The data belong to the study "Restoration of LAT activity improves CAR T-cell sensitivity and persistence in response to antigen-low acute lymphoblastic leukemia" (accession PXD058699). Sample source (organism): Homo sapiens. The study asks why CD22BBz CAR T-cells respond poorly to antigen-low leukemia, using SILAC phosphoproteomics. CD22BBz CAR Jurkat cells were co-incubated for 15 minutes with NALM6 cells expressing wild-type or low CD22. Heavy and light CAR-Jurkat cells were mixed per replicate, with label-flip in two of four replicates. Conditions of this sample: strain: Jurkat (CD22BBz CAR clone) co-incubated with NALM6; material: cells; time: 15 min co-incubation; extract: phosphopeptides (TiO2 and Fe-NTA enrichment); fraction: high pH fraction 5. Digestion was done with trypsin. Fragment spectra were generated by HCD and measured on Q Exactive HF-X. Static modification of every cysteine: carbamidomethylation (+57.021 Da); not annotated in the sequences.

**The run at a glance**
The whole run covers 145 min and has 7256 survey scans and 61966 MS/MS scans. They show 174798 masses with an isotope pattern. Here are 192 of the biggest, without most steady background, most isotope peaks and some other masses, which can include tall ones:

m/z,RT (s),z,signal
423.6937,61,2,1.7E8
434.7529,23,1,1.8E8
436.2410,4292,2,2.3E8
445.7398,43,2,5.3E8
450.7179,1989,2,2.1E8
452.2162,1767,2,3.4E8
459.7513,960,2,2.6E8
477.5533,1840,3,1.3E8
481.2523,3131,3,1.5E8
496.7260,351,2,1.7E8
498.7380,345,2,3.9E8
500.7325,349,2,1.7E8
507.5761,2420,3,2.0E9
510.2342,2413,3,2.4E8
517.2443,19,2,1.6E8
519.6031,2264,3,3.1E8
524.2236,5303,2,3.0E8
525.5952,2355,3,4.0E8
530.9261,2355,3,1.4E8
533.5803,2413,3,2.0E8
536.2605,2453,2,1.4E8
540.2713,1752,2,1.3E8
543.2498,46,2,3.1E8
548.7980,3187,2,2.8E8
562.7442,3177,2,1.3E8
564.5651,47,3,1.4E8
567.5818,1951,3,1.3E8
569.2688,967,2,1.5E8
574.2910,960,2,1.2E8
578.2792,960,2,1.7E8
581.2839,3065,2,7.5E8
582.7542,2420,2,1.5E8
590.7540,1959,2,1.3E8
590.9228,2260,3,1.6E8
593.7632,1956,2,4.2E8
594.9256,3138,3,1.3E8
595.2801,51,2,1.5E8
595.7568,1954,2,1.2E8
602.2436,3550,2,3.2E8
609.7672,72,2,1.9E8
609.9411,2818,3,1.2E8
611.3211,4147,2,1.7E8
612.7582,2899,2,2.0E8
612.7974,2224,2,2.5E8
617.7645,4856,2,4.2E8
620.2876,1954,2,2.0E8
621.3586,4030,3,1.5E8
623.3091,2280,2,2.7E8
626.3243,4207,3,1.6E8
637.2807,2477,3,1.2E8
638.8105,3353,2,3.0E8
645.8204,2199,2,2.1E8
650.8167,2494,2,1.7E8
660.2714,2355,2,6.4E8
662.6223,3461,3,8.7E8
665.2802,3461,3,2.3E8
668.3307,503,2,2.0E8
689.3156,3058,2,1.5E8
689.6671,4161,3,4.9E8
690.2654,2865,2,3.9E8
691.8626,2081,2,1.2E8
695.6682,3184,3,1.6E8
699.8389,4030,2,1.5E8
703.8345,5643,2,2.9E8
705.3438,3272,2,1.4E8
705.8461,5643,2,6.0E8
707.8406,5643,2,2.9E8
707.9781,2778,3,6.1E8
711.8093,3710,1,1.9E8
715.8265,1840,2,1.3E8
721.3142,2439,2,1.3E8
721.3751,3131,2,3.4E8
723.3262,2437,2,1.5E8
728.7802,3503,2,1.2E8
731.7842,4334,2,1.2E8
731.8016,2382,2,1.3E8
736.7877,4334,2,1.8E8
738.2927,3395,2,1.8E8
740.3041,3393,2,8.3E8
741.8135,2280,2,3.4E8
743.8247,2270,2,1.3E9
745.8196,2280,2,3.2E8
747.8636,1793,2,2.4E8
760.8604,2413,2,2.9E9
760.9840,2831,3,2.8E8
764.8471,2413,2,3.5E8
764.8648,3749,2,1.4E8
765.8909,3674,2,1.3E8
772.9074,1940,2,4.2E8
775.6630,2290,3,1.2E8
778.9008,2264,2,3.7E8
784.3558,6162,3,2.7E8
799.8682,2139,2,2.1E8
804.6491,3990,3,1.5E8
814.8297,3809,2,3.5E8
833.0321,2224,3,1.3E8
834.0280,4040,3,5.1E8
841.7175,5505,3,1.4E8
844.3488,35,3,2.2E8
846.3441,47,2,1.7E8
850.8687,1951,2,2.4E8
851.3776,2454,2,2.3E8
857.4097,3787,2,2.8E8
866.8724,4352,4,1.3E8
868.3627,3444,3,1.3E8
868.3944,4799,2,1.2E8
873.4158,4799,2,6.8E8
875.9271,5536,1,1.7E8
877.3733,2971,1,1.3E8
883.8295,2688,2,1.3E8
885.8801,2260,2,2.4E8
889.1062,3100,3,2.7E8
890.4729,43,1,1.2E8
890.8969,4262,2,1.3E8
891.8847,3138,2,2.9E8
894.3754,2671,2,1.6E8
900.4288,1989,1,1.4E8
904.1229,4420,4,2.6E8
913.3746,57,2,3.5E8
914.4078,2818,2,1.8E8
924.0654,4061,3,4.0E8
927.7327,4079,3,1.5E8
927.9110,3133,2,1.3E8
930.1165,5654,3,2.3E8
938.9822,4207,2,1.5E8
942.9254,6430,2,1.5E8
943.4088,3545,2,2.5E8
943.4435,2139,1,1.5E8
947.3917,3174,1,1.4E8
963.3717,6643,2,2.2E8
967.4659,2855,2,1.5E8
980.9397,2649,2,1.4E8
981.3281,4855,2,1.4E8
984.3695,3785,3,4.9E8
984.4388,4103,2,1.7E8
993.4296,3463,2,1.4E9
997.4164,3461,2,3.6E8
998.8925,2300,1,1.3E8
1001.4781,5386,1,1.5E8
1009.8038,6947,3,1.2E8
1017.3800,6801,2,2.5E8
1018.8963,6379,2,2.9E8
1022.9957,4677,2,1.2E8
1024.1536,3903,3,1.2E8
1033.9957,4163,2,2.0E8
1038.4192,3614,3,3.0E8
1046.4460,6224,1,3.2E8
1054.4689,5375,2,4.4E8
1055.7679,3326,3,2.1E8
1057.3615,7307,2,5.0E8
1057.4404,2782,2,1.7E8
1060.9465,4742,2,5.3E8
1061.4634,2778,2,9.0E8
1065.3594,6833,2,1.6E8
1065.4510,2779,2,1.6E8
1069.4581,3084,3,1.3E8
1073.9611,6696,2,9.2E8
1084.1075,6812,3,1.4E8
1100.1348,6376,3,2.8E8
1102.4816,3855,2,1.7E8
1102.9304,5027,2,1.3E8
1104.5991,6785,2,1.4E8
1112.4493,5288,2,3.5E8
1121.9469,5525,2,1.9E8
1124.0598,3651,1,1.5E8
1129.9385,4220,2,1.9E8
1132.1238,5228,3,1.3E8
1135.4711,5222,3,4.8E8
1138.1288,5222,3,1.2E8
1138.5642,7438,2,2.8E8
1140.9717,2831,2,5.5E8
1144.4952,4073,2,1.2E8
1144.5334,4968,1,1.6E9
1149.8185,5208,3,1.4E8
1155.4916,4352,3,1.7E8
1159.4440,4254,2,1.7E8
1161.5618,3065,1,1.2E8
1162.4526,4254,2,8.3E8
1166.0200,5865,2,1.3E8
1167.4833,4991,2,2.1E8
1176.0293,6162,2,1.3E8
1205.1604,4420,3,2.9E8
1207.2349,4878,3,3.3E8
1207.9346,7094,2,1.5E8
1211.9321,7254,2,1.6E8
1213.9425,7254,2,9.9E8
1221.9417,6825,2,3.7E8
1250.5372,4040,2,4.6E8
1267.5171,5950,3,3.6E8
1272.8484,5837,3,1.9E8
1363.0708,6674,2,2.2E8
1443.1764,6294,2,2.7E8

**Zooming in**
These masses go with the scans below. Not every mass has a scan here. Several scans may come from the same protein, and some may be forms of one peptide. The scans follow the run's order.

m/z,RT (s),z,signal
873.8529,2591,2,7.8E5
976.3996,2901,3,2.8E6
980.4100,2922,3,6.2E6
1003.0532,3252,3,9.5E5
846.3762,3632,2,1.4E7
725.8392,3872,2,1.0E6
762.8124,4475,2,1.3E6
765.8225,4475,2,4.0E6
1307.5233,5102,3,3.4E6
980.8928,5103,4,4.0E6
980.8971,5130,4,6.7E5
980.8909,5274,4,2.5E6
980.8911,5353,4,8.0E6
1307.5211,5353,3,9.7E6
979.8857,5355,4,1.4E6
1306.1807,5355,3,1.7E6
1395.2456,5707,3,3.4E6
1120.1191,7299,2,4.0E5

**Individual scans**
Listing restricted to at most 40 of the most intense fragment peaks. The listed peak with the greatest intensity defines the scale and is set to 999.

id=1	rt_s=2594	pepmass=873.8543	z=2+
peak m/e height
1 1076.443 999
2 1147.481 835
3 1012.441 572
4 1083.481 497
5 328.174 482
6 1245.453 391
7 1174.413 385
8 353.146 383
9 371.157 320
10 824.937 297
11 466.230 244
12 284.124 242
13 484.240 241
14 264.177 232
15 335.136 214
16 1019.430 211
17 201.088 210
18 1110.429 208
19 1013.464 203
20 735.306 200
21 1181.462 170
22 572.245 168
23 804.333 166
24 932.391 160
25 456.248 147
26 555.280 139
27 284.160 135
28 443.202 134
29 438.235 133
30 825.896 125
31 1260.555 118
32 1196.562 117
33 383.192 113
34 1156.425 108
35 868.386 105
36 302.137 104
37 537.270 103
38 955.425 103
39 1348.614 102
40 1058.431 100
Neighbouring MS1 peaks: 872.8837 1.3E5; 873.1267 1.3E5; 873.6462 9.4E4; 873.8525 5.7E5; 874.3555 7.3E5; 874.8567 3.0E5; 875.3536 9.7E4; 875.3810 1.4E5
First choice: EATSLAGSQS[+79.9663]YEDM[+15.9949]R[+6.0201]
How sure: very high, 98%
Assigned peaks: b2 (201.09), y2-CH4SO (264.18), b3-H2O (284.12), b3 (302.14), y2 (328.17), b4-H2O (371.16), y3 (443.20), b5-H2O (484.24), b6-H2O (555.28), y4 (572.25), y5 (735.31), y6-H3PO4 (804.33), y7-H3PO4 (932.39), y8-H3PO4 (1019.43), y9-H3PO4 (1076.44), y10-H3PO4 (1147.48), y9 (1174.41), y10-CH4SO (1181.46), y10 (1245.45), y11-H3PO4 (1260.56)

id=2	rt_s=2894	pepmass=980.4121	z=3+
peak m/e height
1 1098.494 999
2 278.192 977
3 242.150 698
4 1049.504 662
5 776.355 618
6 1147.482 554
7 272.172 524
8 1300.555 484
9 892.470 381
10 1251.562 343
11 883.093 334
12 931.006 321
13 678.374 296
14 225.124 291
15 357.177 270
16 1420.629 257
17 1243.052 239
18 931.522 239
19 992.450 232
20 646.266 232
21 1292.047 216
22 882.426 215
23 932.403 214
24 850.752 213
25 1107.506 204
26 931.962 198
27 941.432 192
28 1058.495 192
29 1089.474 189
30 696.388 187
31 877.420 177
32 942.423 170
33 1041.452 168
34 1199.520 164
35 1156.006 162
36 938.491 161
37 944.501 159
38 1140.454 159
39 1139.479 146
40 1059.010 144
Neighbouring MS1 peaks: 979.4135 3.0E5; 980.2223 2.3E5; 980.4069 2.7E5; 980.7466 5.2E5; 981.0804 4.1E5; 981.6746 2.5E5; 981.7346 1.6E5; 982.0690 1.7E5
First choice: LQDSSDPDTGSEEEGSSR[+6.0201]LS[+79.9663]PPHS[+79.9663]PR[+6.0201]
How sure: low, 60%
Not ruled out: LQDSSDPDTGSEEEGSS[+79.9663]R[+6.0201]LSPPHS[+79.9663]PR[+6.0201], very low, 10%; LQDSSDPDTGSEEEGS[+79.9663]SR[+6.0201]LSPPHS[+79.9663]PR[+6.0201], very low, 10%; LQDSSDPDTGS[+79.9663]EEEGSSR[+6.0201]LSPPHS[+79.9663]PR[+6.0201], very low, 5%; another sequence or form, very low, 15%
The site of the modification is ambiguous.
Assigned peaks (first sequence): b2-NH3 (225.12), b2 (242.15), y2 (278.19), b3 (357.18), b6 (646.27), y6-H3PO4 (678.37), y6 (776.36), y18-H3PO4²⁺ (992.45), y20-H3PO4²⁺ (1098.49), y20²⁺ (1147.48), y21-H3PO4²⁺ (1156.01), y22-H3PO4²⁺ (1199.52), y24-H3PO4²⁺ (1300.56)

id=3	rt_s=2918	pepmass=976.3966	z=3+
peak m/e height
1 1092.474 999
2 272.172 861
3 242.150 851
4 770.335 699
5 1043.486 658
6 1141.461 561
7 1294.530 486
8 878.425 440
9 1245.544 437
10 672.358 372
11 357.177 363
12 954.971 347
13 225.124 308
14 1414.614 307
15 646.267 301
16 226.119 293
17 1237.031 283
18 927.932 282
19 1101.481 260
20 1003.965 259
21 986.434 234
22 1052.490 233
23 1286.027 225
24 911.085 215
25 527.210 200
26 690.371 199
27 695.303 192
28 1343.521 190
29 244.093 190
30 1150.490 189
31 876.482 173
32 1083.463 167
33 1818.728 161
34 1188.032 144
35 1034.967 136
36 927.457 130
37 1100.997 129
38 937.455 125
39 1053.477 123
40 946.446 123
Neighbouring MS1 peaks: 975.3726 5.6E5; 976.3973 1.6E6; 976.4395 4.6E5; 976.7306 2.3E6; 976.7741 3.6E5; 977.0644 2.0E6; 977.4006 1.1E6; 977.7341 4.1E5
First choice: LQDSSDPDTGSEEEGSSRLS[+79.9663]PPHS[+79.9663]PR
How sure: low, 45%
Not ruled out: LQDSSDPDTGSEEEGSS[+79.9663]RLSPPHS[+79.9663]PR, very low, 5%; another sequence or form, low, 50%
The site of the modification is ambiguous.
Assigned peaks (first sequence): b2-NH3 (225.12), b2 (242.15), int. QD (244.09), y2 (272.17), b3 (357.18), b6 (646.27), y6-H3PO4 (672.36), y6 (770.34), y18-H3PO4²⁺ (986.43), y20-H3PO4²⁺ (1092.47), y20²⁺ (1141.46), y24-H3PO4²⁺ (1294.53), y24²⁺ (1343.52)

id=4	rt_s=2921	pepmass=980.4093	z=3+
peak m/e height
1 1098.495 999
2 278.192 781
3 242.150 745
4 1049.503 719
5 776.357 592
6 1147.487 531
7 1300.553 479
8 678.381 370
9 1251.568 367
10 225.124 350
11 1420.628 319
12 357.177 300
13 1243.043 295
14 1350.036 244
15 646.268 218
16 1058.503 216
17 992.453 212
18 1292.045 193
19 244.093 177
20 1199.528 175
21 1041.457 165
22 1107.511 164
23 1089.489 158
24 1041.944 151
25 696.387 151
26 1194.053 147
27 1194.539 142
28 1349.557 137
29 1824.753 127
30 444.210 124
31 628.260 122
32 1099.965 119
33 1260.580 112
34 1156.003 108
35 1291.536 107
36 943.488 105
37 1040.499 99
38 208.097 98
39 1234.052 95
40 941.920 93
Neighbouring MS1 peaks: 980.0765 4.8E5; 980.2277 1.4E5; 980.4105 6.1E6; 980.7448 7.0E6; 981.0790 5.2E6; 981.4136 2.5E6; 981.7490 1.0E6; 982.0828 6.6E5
First choice: LQDSSDPDTGSEEEGSSR[+6.0201]LS[+79.9663]PPHS[+79.9663]PR[+6.0201]
How sure: moderate, 70%
Not ruled out: LQDSSDPDTGSEEEGSS[+79.9663]R[+6.0201]LSPPHS[+79.9663]PR[+6.0201], very low, 5%; LQDSSDPDTGSEEEGS[+79.9663]SR[+6.0201]LSPPHS[+79.9663]PR[+6.0201], very low, 5%; LQDSSDPDTGS[+79.9663]EEEGSSR[+6.0201]LSPPHS[+79.9663]PR[+6.0201], very low, 5%
The site of the modification is ambiguous.
Assigned peaks (first sequence): b2-NH3 (225.12), b2 (242.15), int. QD (244.09), y2 (278.19), b3 (357.18), b4 (444.21), b6-H2O (628.26), b6 (646.27), y6-H3PO4 (678.38), y6 (776.36), y17-H3PO4²⁺ (941.92), y18-H3PO4²⁺ (992.45), y18²⁺ (1041.46), y20-H3PO4²⁺ (1098.50), y20²⁺ (1147.49), y21-H3PO4²⁺ (1156.00), y22-H3PO4²⁺ (1199.53), y23-H3PO4²⁺ (1243.04), y23²⁺ (1292.05), y24-H3PO4²⁺ (1300.55), y24²⁺ (1349.56)

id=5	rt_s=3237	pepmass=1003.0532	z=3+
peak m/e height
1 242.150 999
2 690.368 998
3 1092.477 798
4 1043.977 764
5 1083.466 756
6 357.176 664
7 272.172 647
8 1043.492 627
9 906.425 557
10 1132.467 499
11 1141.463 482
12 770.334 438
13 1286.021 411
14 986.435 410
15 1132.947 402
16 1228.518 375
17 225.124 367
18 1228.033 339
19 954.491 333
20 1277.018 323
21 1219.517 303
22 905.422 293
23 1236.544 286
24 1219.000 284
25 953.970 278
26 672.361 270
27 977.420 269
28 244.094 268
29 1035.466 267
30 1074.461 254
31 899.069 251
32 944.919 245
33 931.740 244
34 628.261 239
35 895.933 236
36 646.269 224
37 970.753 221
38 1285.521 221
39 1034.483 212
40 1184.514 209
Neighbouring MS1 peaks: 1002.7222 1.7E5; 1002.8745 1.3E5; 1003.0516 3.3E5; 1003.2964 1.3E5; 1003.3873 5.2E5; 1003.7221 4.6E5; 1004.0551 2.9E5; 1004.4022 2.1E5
First choice: LQDS[+79.9663]SDPDT[+79.9663]GSEEEGSSRLSPPHS[+79.9663]PR
How sure: very low, 30%
Not ruled out: LQDSS[+79.9663]DPDT[+79.9663]GSEEEGSSRLSPPHS[+79.9663]PR, very low, 30%; LQDS[+79.9663]SDPDTGSEEEGSSRLS[+79.9663]PPHS[+79.9663]PR, very low, 5%; LQDSS[+79.9663]DPDTGSEEEGSSRLS[+79.9663]PPHS[+79.9663]PR, very low, 5%; another sequence or form, very low, 30%
The site of the modification is ambiguous.
Assigned peaks (first sequence): b2-NH3 (225.12), b2 (242.15), int. QD (244.09), y2 (272.17), b3 (357.18), b6-H3PO4 (628.26), y6-H3PO4 (672.36), y6 (770.33), y17²⁺ (944.92), y18-H3PO4²⁺ (986.44), y20-H3PO4²⁺ (1092.48), y20-NH3²⁺ (1132.95), y20²⁺ (1141.46)

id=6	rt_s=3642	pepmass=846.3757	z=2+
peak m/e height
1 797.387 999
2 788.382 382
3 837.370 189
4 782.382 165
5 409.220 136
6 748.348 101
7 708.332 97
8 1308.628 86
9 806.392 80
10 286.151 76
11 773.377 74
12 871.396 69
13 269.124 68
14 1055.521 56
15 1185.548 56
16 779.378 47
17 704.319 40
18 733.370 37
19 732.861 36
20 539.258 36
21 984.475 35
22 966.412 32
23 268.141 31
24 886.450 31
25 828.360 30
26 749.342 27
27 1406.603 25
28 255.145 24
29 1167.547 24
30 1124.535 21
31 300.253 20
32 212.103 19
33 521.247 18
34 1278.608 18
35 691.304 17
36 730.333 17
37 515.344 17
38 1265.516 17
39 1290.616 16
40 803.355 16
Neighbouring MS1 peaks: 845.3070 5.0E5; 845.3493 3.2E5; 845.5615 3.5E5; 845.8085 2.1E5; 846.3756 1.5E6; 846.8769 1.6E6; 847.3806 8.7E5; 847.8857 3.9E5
First choice: ERPSS[+79.9663]AIYPSDSFR
How sure: moderate, 80%
Not ruled out: ERPS[+79.9663]SAIYPSDSFR, very low, 20%
The site of the modification is ambiguous.
Assigned peaks (first sequence): b2-H2O (268.14), b2-NH3 (269.12), b2 (286.15), y3 (409.22), b5-H3PO4 (539.26), y6-NH3 (691.30), y6 (708.33), y13-H3PO4²⁺ (732.86), p-H3PO4²⁺ (797.39), b7-H2O (803.36), p-H2O²⁺ (837.37), y7 (871.40), b8-H3PO4 (886.45), b8-H2O (966.41), y8 (984.48), y9 (1055.52), y10-H3PO4 (1124.54), b11-H3PO4 (1185.55), b11-H2O (1265.52), y12-H3PO4 (1308.63), y12 (1406.60)

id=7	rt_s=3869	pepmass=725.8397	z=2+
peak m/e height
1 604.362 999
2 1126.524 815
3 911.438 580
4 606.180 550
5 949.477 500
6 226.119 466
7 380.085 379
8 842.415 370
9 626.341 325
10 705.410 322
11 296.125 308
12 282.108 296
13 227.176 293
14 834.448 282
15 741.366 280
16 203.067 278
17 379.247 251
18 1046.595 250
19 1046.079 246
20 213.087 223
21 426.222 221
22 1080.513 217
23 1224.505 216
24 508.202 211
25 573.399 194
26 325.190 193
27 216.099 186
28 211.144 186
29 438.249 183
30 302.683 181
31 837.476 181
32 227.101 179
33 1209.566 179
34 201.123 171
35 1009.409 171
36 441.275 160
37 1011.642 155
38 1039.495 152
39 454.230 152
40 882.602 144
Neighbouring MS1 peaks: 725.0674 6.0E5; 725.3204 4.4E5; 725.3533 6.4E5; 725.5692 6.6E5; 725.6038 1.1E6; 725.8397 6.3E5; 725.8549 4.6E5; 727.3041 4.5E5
First choice: ILSQS[+79.9663]TDSLNMR[+6.0201]
How sure: very high, 98%
Assigned peaks: b2 (227.18), y3 (426.22), y5 (626.34), y6 (741.37), y7 (842.42), y8-H3PO4 (911.44), y8 (1009.41), y9-H3PO4 (1039.50), y10-H3PO4 (1126.52), y10 (1224.51)

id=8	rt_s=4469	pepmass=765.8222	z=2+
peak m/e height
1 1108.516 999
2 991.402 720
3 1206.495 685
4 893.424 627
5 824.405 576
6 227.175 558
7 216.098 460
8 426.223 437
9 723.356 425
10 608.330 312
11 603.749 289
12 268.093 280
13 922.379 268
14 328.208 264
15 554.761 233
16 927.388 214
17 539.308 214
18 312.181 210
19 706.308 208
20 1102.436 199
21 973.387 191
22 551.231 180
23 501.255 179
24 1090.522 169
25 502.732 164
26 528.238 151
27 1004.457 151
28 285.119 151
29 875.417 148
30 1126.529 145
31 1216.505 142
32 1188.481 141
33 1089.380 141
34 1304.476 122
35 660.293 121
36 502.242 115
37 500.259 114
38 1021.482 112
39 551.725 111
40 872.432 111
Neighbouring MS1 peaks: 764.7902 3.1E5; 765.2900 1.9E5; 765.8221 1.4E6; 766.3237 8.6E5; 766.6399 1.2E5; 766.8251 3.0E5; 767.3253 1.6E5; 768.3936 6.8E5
Against scan 7, the neutral mass is about 79.96 Da heavier. Recurring here: that scan's b2 and y3. Moved by the same mass: that scan's y5 to 706.31, y7 to 922.38, y8 to 1089.38, y10 to 1304.48.
First choice: ILSQS[+79.9663]TDS[+79.9663]LNMR[+6.0201]
How sure: very high, 98%
Assigned peaks: int. SQ (216.10), b2 (227.18), y2 (312.18), y3 (426.22), y4 (539.31), y10-H3PO4²⁺ (603.75), y5-H3PO4 (608.33), y11-H3PO4²⁺ (660.29), y5 (706.31), y6-H3PO4 (723.36), y7-H3PO4 (824.41), y7 (922.38), y8-H3PO4 (991.40), y8 (1089.38), y10-H3PO4 (1206.50), y10 (1304.48)

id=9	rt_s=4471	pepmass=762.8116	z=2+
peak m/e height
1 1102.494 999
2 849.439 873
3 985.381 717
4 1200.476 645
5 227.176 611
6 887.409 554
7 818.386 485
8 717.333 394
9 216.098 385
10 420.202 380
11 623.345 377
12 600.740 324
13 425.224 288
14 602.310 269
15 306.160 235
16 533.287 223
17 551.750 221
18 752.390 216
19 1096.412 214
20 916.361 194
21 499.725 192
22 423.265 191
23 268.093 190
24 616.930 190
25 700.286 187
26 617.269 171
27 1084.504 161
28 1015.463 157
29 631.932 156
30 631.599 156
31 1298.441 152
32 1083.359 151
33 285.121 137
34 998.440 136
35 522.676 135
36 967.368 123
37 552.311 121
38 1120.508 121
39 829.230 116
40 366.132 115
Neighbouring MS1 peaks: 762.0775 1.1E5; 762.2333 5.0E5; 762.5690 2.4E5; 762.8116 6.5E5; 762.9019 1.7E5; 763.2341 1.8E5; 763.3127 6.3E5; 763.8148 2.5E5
Against scan 8, this peptide measures about 6.02 Da lighter. The peaks in common include scan 8's b2. Moved by the same mass: that scan's y2 to 306.16, y3 to 420.20, y4 to 533.29, y5 to 700.29, y7 to 916.36.
First choice: ILSQS[+79.9663]TDS[+79.9663]LNMR
How sure: very high, 99%
Assigned peaks: int. SQ (216.10), b2 (227.18), y2 (306.16), y3 (420.20), y4 (533.29), y10-H3PO4²⁺ (600.74), y5-H3PO4 (602.31), y5 (700.29), y6-H3PO4 (717.33), y7-H3PO4 (818.39), y7 (916.36), y8-H3PO4 (985.38), y8 (1083.36), y10-H3PO4 (1200.48), y10 (1298.44)

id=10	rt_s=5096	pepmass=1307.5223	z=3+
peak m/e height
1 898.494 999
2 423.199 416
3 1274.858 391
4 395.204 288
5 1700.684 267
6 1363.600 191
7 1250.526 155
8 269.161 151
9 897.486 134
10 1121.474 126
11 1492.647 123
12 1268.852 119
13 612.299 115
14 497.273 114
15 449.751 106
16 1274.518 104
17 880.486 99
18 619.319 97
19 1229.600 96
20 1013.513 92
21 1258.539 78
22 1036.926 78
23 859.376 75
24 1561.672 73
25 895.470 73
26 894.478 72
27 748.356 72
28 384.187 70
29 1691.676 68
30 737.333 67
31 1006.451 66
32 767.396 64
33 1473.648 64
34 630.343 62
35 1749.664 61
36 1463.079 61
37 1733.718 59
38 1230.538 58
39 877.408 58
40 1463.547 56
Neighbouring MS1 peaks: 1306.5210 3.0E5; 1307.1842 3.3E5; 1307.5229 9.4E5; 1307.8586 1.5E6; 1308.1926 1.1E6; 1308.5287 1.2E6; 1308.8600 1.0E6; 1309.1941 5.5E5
First choice: DLGHPVEEEDELES[+79.9663]GDQEDEDDESEDPGK[+4.0251]DLDHI
How sure: very high, 98%
Assigned peaks: y2 (269.16), y3 (384.19), a4 (395.20), b4 (423.20), y8²⁺ (449.75), y4 (497.27), y5 (612.30), b6 (619.32), int. PGK[+4.0251]DLD (630.34), y13²⁺ (737.33), b7 (748.36), y15²⁺ (859.38), b8 (877.41), y8-H2O (880.49), y8 (898.49), b9 (1006.45), y9 (1013.51), y18-NH3²⁺ (1036.93), b10 (1121.47), y11 (1229.60), b11 (1250.53), p-H3PO4³⁺ (1274.86), b12 (1363.60), y13 (1473.65), b13 (1492.65), b14-H3PO4 (1561.67), y15-NH3 (1700.68), b16-H3PO4 (1733.72), y30²⁺ (1749.66)

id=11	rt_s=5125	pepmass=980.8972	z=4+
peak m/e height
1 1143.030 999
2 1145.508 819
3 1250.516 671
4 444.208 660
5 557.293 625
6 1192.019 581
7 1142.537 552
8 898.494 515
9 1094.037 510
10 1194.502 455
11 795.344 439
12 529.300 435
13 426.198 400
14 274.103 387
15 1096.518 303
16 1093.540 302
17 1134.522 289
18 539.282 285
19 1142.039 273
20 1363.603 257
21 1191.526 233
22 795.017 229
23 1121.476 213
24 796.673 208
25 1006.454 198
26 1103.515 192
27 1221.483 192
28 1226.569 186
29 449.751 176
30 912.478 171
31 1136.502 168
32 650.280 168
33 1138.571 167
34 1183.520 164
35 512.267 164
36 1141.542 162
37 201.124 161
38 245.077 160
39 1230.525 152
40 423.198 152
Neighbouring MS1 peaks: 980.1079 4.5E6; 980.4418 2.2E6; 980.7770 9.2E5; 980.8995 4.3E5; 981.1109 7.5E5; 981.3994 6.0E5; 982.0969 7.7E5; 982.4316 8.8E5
First choice: DLGHPVEEEDELES[+79.9663]GDQEDEDDESEDPGK[+4.0251]DLDHI
How sure: very low, 35%
Not ruled out: DLGHPVEEEDELESGDQEDEDDES[+79.9663]EDPGK[+4.0251]DLDHI, very low, 25%; another sequence or form, low, 40%
The site of the modification is ambiguous.
Assigned peaks (first sequence): a2 (201.12), b4 (423.20), y8²⁺ (449.75), y8 (898.49), b9 (1006.45), b10 (1121.48), b11 (1250.52), b12 (1363.60)

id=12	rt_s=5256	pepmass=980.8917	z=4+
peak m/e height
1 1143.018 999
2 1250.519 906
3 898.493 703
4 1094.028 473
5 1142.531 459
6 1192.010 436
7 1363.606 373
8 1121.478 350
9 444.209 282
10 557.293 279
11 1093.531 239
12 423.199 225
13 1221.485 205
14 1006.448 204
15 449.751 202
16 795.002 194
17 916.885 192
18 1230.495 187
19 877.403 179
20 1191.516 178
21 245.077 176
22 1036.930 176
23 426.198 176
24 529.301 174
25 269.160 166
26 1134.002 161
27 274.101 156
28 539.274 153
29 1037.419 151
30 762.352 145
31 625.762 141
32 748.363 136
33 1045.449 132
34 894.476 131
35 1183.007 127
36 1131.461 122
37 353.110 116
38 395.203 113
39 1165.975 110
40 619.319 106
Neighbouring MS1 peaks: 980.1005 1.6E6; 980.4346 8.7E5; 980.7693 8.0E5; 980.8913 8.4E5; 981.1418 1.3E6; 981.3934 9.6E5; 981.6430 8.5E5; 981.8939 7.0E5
The same neutral mass as scan 10, at another charge, but 3 min later. Recurring here: scan 10's b8, b9, b10, b11, b12, y2, y8 and y8²⁺.
First choice: DLGHPVEEEDELES[+79.9663]GDQEDEDDESEDPGK[+4.0251]DLDHI
How sure: high, 85%
Not ruled out: another sequence or form, very low, 15%
Assigned peaks: int. ED (245.08), y2 (269.16), a4 (395.20), b4 (423.20), y8²⁺ (449.75), b6 (619.32), b11²⁺ (625.76), b7 (748.36), b8 (877.40), y8 (898.49), y16²⁺ (916.89), b9 (1006.45), y18-NH3²⁺ (1036.93), b10 (1121.48), y20²⁺ (1131.46), y21-H3PO4²⁺ (1165.98), y22-H3PO4²⁺ (1230.50), b11 (1250.52), b12 (1363.61)

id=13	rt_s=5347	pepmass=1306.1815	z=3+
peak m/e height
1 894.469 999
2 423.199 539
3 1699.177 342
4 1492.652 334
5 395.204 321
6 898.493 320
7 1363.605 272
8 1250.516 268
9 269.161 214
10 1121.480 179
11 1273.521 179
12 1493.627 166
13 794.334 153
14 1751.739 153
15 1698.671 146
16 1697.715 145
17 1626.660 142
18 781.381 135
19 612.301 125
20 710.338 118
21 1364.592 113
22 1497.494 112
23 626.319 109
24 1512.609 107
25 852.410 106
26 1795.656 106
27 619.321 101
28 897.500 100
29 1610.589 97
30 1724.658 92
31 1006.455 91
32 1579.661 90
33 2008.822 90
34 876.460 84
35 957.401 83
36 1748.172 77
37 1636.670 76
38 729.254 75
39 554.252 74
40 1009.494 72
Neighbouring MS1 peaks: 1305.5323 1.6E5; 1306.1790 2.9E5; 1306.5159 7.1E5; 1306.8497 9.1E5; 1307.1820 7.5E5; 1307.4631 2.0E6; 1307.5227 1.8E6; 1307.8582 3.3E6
Against scan 12, the neutral mass is about 4.02 Da lighter. Recurring here: that scan's b4, b6, b9, b10, b11, b12 and y2. Shifted by that mass: scan 12's y8 to 894.47.
First choice: DLGHPVEEEDELESGDQEDEDDES[+79.9663]EDPGKDLDHI
How sure: high, 85%
Not ruled out: another sequence or form, very low, 15%
Assigned peaks: y2 (269.16), a4 (395.20), b4 (423.20), y5 (612.30), b6 (619.32), int. PGKDLD (626.32), y8-H2O (876.46), y8 (894.47), b9 (1006.46), y9 (1009.49), b10 (1121.48), b11 (1250.52), p-H3PO4³⁺ (1273.52), b12 (1363.61), b13 (1492.65), b14 (1579.66), y30-H3PO4²⁺ (1698.67), y30-H3PO4²⁺ iso1 (1699.18), b16 (1751.74), b18 (2008.82)

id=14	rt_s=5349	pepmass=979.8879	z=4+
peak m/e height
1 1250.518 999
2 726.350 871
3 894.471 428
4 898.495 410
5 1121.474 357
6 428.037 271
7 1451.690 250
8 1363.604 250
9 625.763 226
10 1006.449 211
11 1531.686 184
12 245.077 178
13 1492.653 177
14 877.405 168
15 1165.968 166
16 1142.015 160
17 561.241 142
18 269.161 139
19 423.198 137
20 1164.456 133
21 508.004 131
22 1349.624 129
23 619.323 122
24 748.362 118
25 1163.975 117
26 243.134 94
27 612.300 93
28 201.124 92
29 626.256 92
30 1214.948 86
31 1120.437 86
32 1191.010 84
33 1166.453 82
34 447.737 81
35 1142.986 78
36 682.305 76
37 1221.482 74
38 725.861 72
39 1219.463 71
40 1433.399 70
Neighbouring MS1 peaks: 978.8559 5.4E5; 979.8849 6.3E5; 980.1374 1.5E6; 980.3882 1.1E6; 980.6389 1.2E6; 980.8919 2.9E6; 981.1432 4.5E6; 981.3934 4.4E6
The same neutral mass as scan 13, at another charge and at about the same time. Shared peaks include scan 13's b9, b10, b11, b12, b13, y2, y5 and y8.
First choice: DLGHPVEEEDELESGDQEDEDDES[+79.9663]EDPGKDLDHI
How sure: moderate, 75%
Not ruled out: DLGHPVEEEDELES[+79.9663]GDQEDEDDESEDPGKDLDHI, very low, 15%
The site of the modification is ambiguous.
Assigned peaks (first sequence): a2 (201.12), int. EL (243.13), int. ED (245.08), y2 (269.16), b4 (423.20), y8²⁺ (447.74), b10²⁺ (561.24), y5 (612.30), b6 (619.32), b11²⁺ (625.76), b12²⁺ (682.31), b7 (748.36), b8 (877.41), y8 (894.47), b9 (1006.45), y20-H3PO4²⁺ (1120.44), b10 (1121.47), b11 (1250.52), b12 (1363.60), b13 (1492.65)

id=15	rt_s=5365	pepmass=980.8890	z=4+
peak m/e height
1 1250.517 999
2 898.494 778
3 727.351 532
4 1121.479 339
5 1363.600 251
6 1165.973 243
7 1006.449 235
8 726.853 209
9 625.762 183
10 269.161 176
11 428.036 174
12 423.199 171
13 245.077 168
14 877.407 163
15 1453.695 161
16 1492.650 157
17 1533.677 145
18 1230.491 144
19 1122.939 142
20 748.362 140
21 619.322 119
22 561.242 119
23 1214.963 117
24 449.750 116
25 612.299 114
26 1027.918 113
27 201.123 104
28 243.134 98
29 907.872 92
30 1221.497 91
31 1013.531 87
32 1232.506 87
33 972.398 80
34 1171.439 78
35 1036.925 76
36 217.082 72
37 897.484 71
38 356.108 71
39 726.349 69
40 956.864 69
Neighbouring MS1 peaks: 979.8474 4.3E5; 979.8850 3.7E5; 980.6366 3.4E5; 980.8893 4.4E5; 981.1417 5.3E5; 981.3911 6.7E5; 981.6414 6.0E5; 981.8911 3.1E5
The same precursor as scan 12, but 2 min later. A modification may sit on another residue here, which would move the fragments between the two sites. Recurring here: scan 12's b9, b10, b11, b11²⁺, b12, y2, y8 and y8²⁺.
First choice: DLGHPVEEEDELESGDQEDEDDES[+79.9663]EDPGK[+4.0251]DLDHI
How sure: high, 90%
Assigned peaks: a2 (201.12), int. ES (217.08), int. EL (243.13), int. ED (245.08), y2 (269.16), b4 (423.20), y8²⁺ (449.75), b10²⁺ (561.24), y5 (612.30), b6 (619.32), b11²⁺ (625.76), b7 (748.36), b8 (877.41), y8 (898.49), y16-H3PO4²⁺ (907.87), y16²⁺ (956.86), y17-H3PO4²⁺ (972.40), b9 (1006.45), y9 (1013.53), b10 (1121.48), y21-H3PO4²⁺ (1165.97), y20²⁺ (1171.44), y21²⁺ (1214.96), y22-H3PO4²⁺ (1230.49), b11-H2O (1232.51), b11 (1250.52), b12 (1363.60), b13 (1492.65)

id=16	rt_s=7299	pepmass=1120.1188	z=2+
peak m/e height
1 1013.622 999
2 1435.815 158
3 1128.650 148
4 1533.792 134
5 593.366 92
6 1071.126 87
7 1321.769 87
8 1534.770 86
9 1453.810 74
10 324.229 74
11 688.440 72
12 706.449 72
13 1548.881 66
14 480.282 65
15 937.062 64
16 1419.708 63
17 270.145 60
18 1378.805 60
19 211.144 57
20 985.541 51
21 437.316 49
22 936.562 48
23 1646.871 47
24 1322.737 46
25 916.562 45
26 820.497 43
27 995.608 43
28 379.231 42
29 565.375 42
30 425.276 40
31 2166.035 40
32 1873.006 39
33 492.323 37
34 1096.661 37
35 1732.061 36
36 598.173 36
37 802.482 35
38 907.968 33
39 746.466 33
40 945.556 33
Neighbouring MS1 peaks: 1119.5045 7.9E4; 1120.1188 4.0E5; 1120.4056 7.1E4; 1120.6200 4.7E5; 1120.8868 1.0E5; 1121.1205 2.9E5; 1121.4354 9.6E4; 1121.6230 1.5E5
First choice: TPAPLLLGGPAGT[+79.9663]PPGGGALLGLR[+6.0201]
How sure: very high, 99%
Assigned peaks: int. PL (211.14), b3 (270.15), int. PLL (324.23), int. PLLL (437.32), b5 (480.28), a6 (565.38), b6 (593.37), b7-H2O (688.44), b7 (706.45), b9-H2O (802.48), b9 (820.50), y10 (916.56), y21-H3PO4²⁺ (936.56), y21-H3PO4²⁺ iso1 (937.06), y21²⁺ (985.54), y11 (1013.62), p-H3PO4²⁺ (1071.13), y12-H3PO4 (1096.66), b13-H3PO4 (1128.65), y15-H3PO4 (1321.77), b15-H3PO4 (1322.74), y16-H3PO4 (1378.81), y17-H3PO4 (1435.82), y17 (1533.79), b17 (1534.77), y18-H3PO4 (1548.88), y18 (1646.87)

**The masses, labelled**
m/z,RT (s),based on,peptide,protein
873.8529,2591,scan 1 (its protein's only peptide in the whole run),EATSLAGSQS[+79.9663]YEDM[+15.9949]R[+6.0201],CD19 (rests on one peptide)
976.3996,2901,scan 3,LQDSSDPDTGSEEEGSSRLS[+79.9663]PPHS[+79.9663]PR (only a guess),"ARHGEF2, if the peptide is right"
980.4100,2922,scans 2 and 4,LQDSSDPDTGSEEEGSSR[+6.0201]LS[+79.9663]PPHS[+79.9663]PR[+6.0201] (site uncertain),ARHGEF2
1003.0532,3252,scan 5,LQDS[+79.9663]SDPDT[+79.9663]GSEEEGSSRLSPPHS[+79.9663]PR (only a guess),"ARHGEF2, if the peptide is right"
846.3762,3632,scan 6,ERPSS[+79.9663]AIYPSDSFR (site uncertain),ARHGEF2
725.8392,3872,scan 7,ILSQS[+79.9663]TDSLNMR[+6.0201],ARHGEF2
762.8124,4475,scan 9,ILSQS[+79.9663]TDS[+79.9663]LNMR,ARHGEF2
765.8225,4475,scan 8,ILSQS[+79.9663]TDS[+79.9663]LNMR[+6.0201],ARHGEF2
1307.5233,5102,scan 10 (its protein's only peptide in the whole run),DLGHPVEEEDELES[+79.9663]GDQEDEDDESEDPGK[+4.0251]DLDHI,USO1 (rests on one peptide)
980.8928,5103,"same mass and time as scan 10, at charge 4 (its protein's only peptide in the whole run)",DLGHPVEEEDELES[+79.9663]GDQEDEDDESEDPGK[+4.0251]DLDHI,USO1 (rests on one peptide)
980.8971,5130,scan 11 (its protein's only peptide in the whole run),DLGHPVEEEDELES[+79.9663]GDQEDEDDESEDPGK[+4.0251]DLDHI (only a guess),"USO1, if the peptide is right (rests on one peptide)"
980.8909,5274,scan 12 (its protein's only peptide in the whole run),DLGHPVEEEDELES[+79.9663]GDQEDEDDESEDPGK[+4.0251]DLDHI,USO1 (rests on one peptide)
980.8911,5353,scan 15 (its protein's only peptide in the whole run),DLGHPVEEEDELESGDQEDEDDES[+79.9663]EDPGK[+4.0251]DLDHI,USO1 (rests on one peptide)
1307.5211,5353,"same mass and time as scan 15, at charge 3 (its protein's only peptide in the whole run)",DLGHPVEEEDELESGDQEDEDDES[+79.9663]EDPGK[+4.0251]DLDHI,USO1 (rests on one peptide)
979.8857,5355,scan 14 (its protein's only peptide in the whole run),DLGHPVEEEDELESGDQEDEDDES[+79.9663]EDPGKDLDHI (site uncertain),USO1 (rests on one peptide)
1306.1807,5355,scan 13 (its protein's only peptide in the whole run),DLGHPVEEEDELESGDQEDEDDES[+79.9663]EDPGKDLDHI,USO1 (rests on one peptide)
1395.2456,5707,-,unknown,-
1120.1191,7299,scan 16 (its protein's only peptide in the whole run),TPAPLLLGGPAGT[+79.9663]PPGGGALLGLR[+6.0201],DBP (rests on one peptide)

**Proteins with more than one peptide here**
- Scans 2, 4, 6, 7, 8 and 9: 3 peptides of Rho guanine nucleotide exchange factor 2 (ARHGEF2, Q92974). These scans cover residues 118-131, 170-181 and 937-962 of its 986 residues. Scans 3 and 5 may belong here too.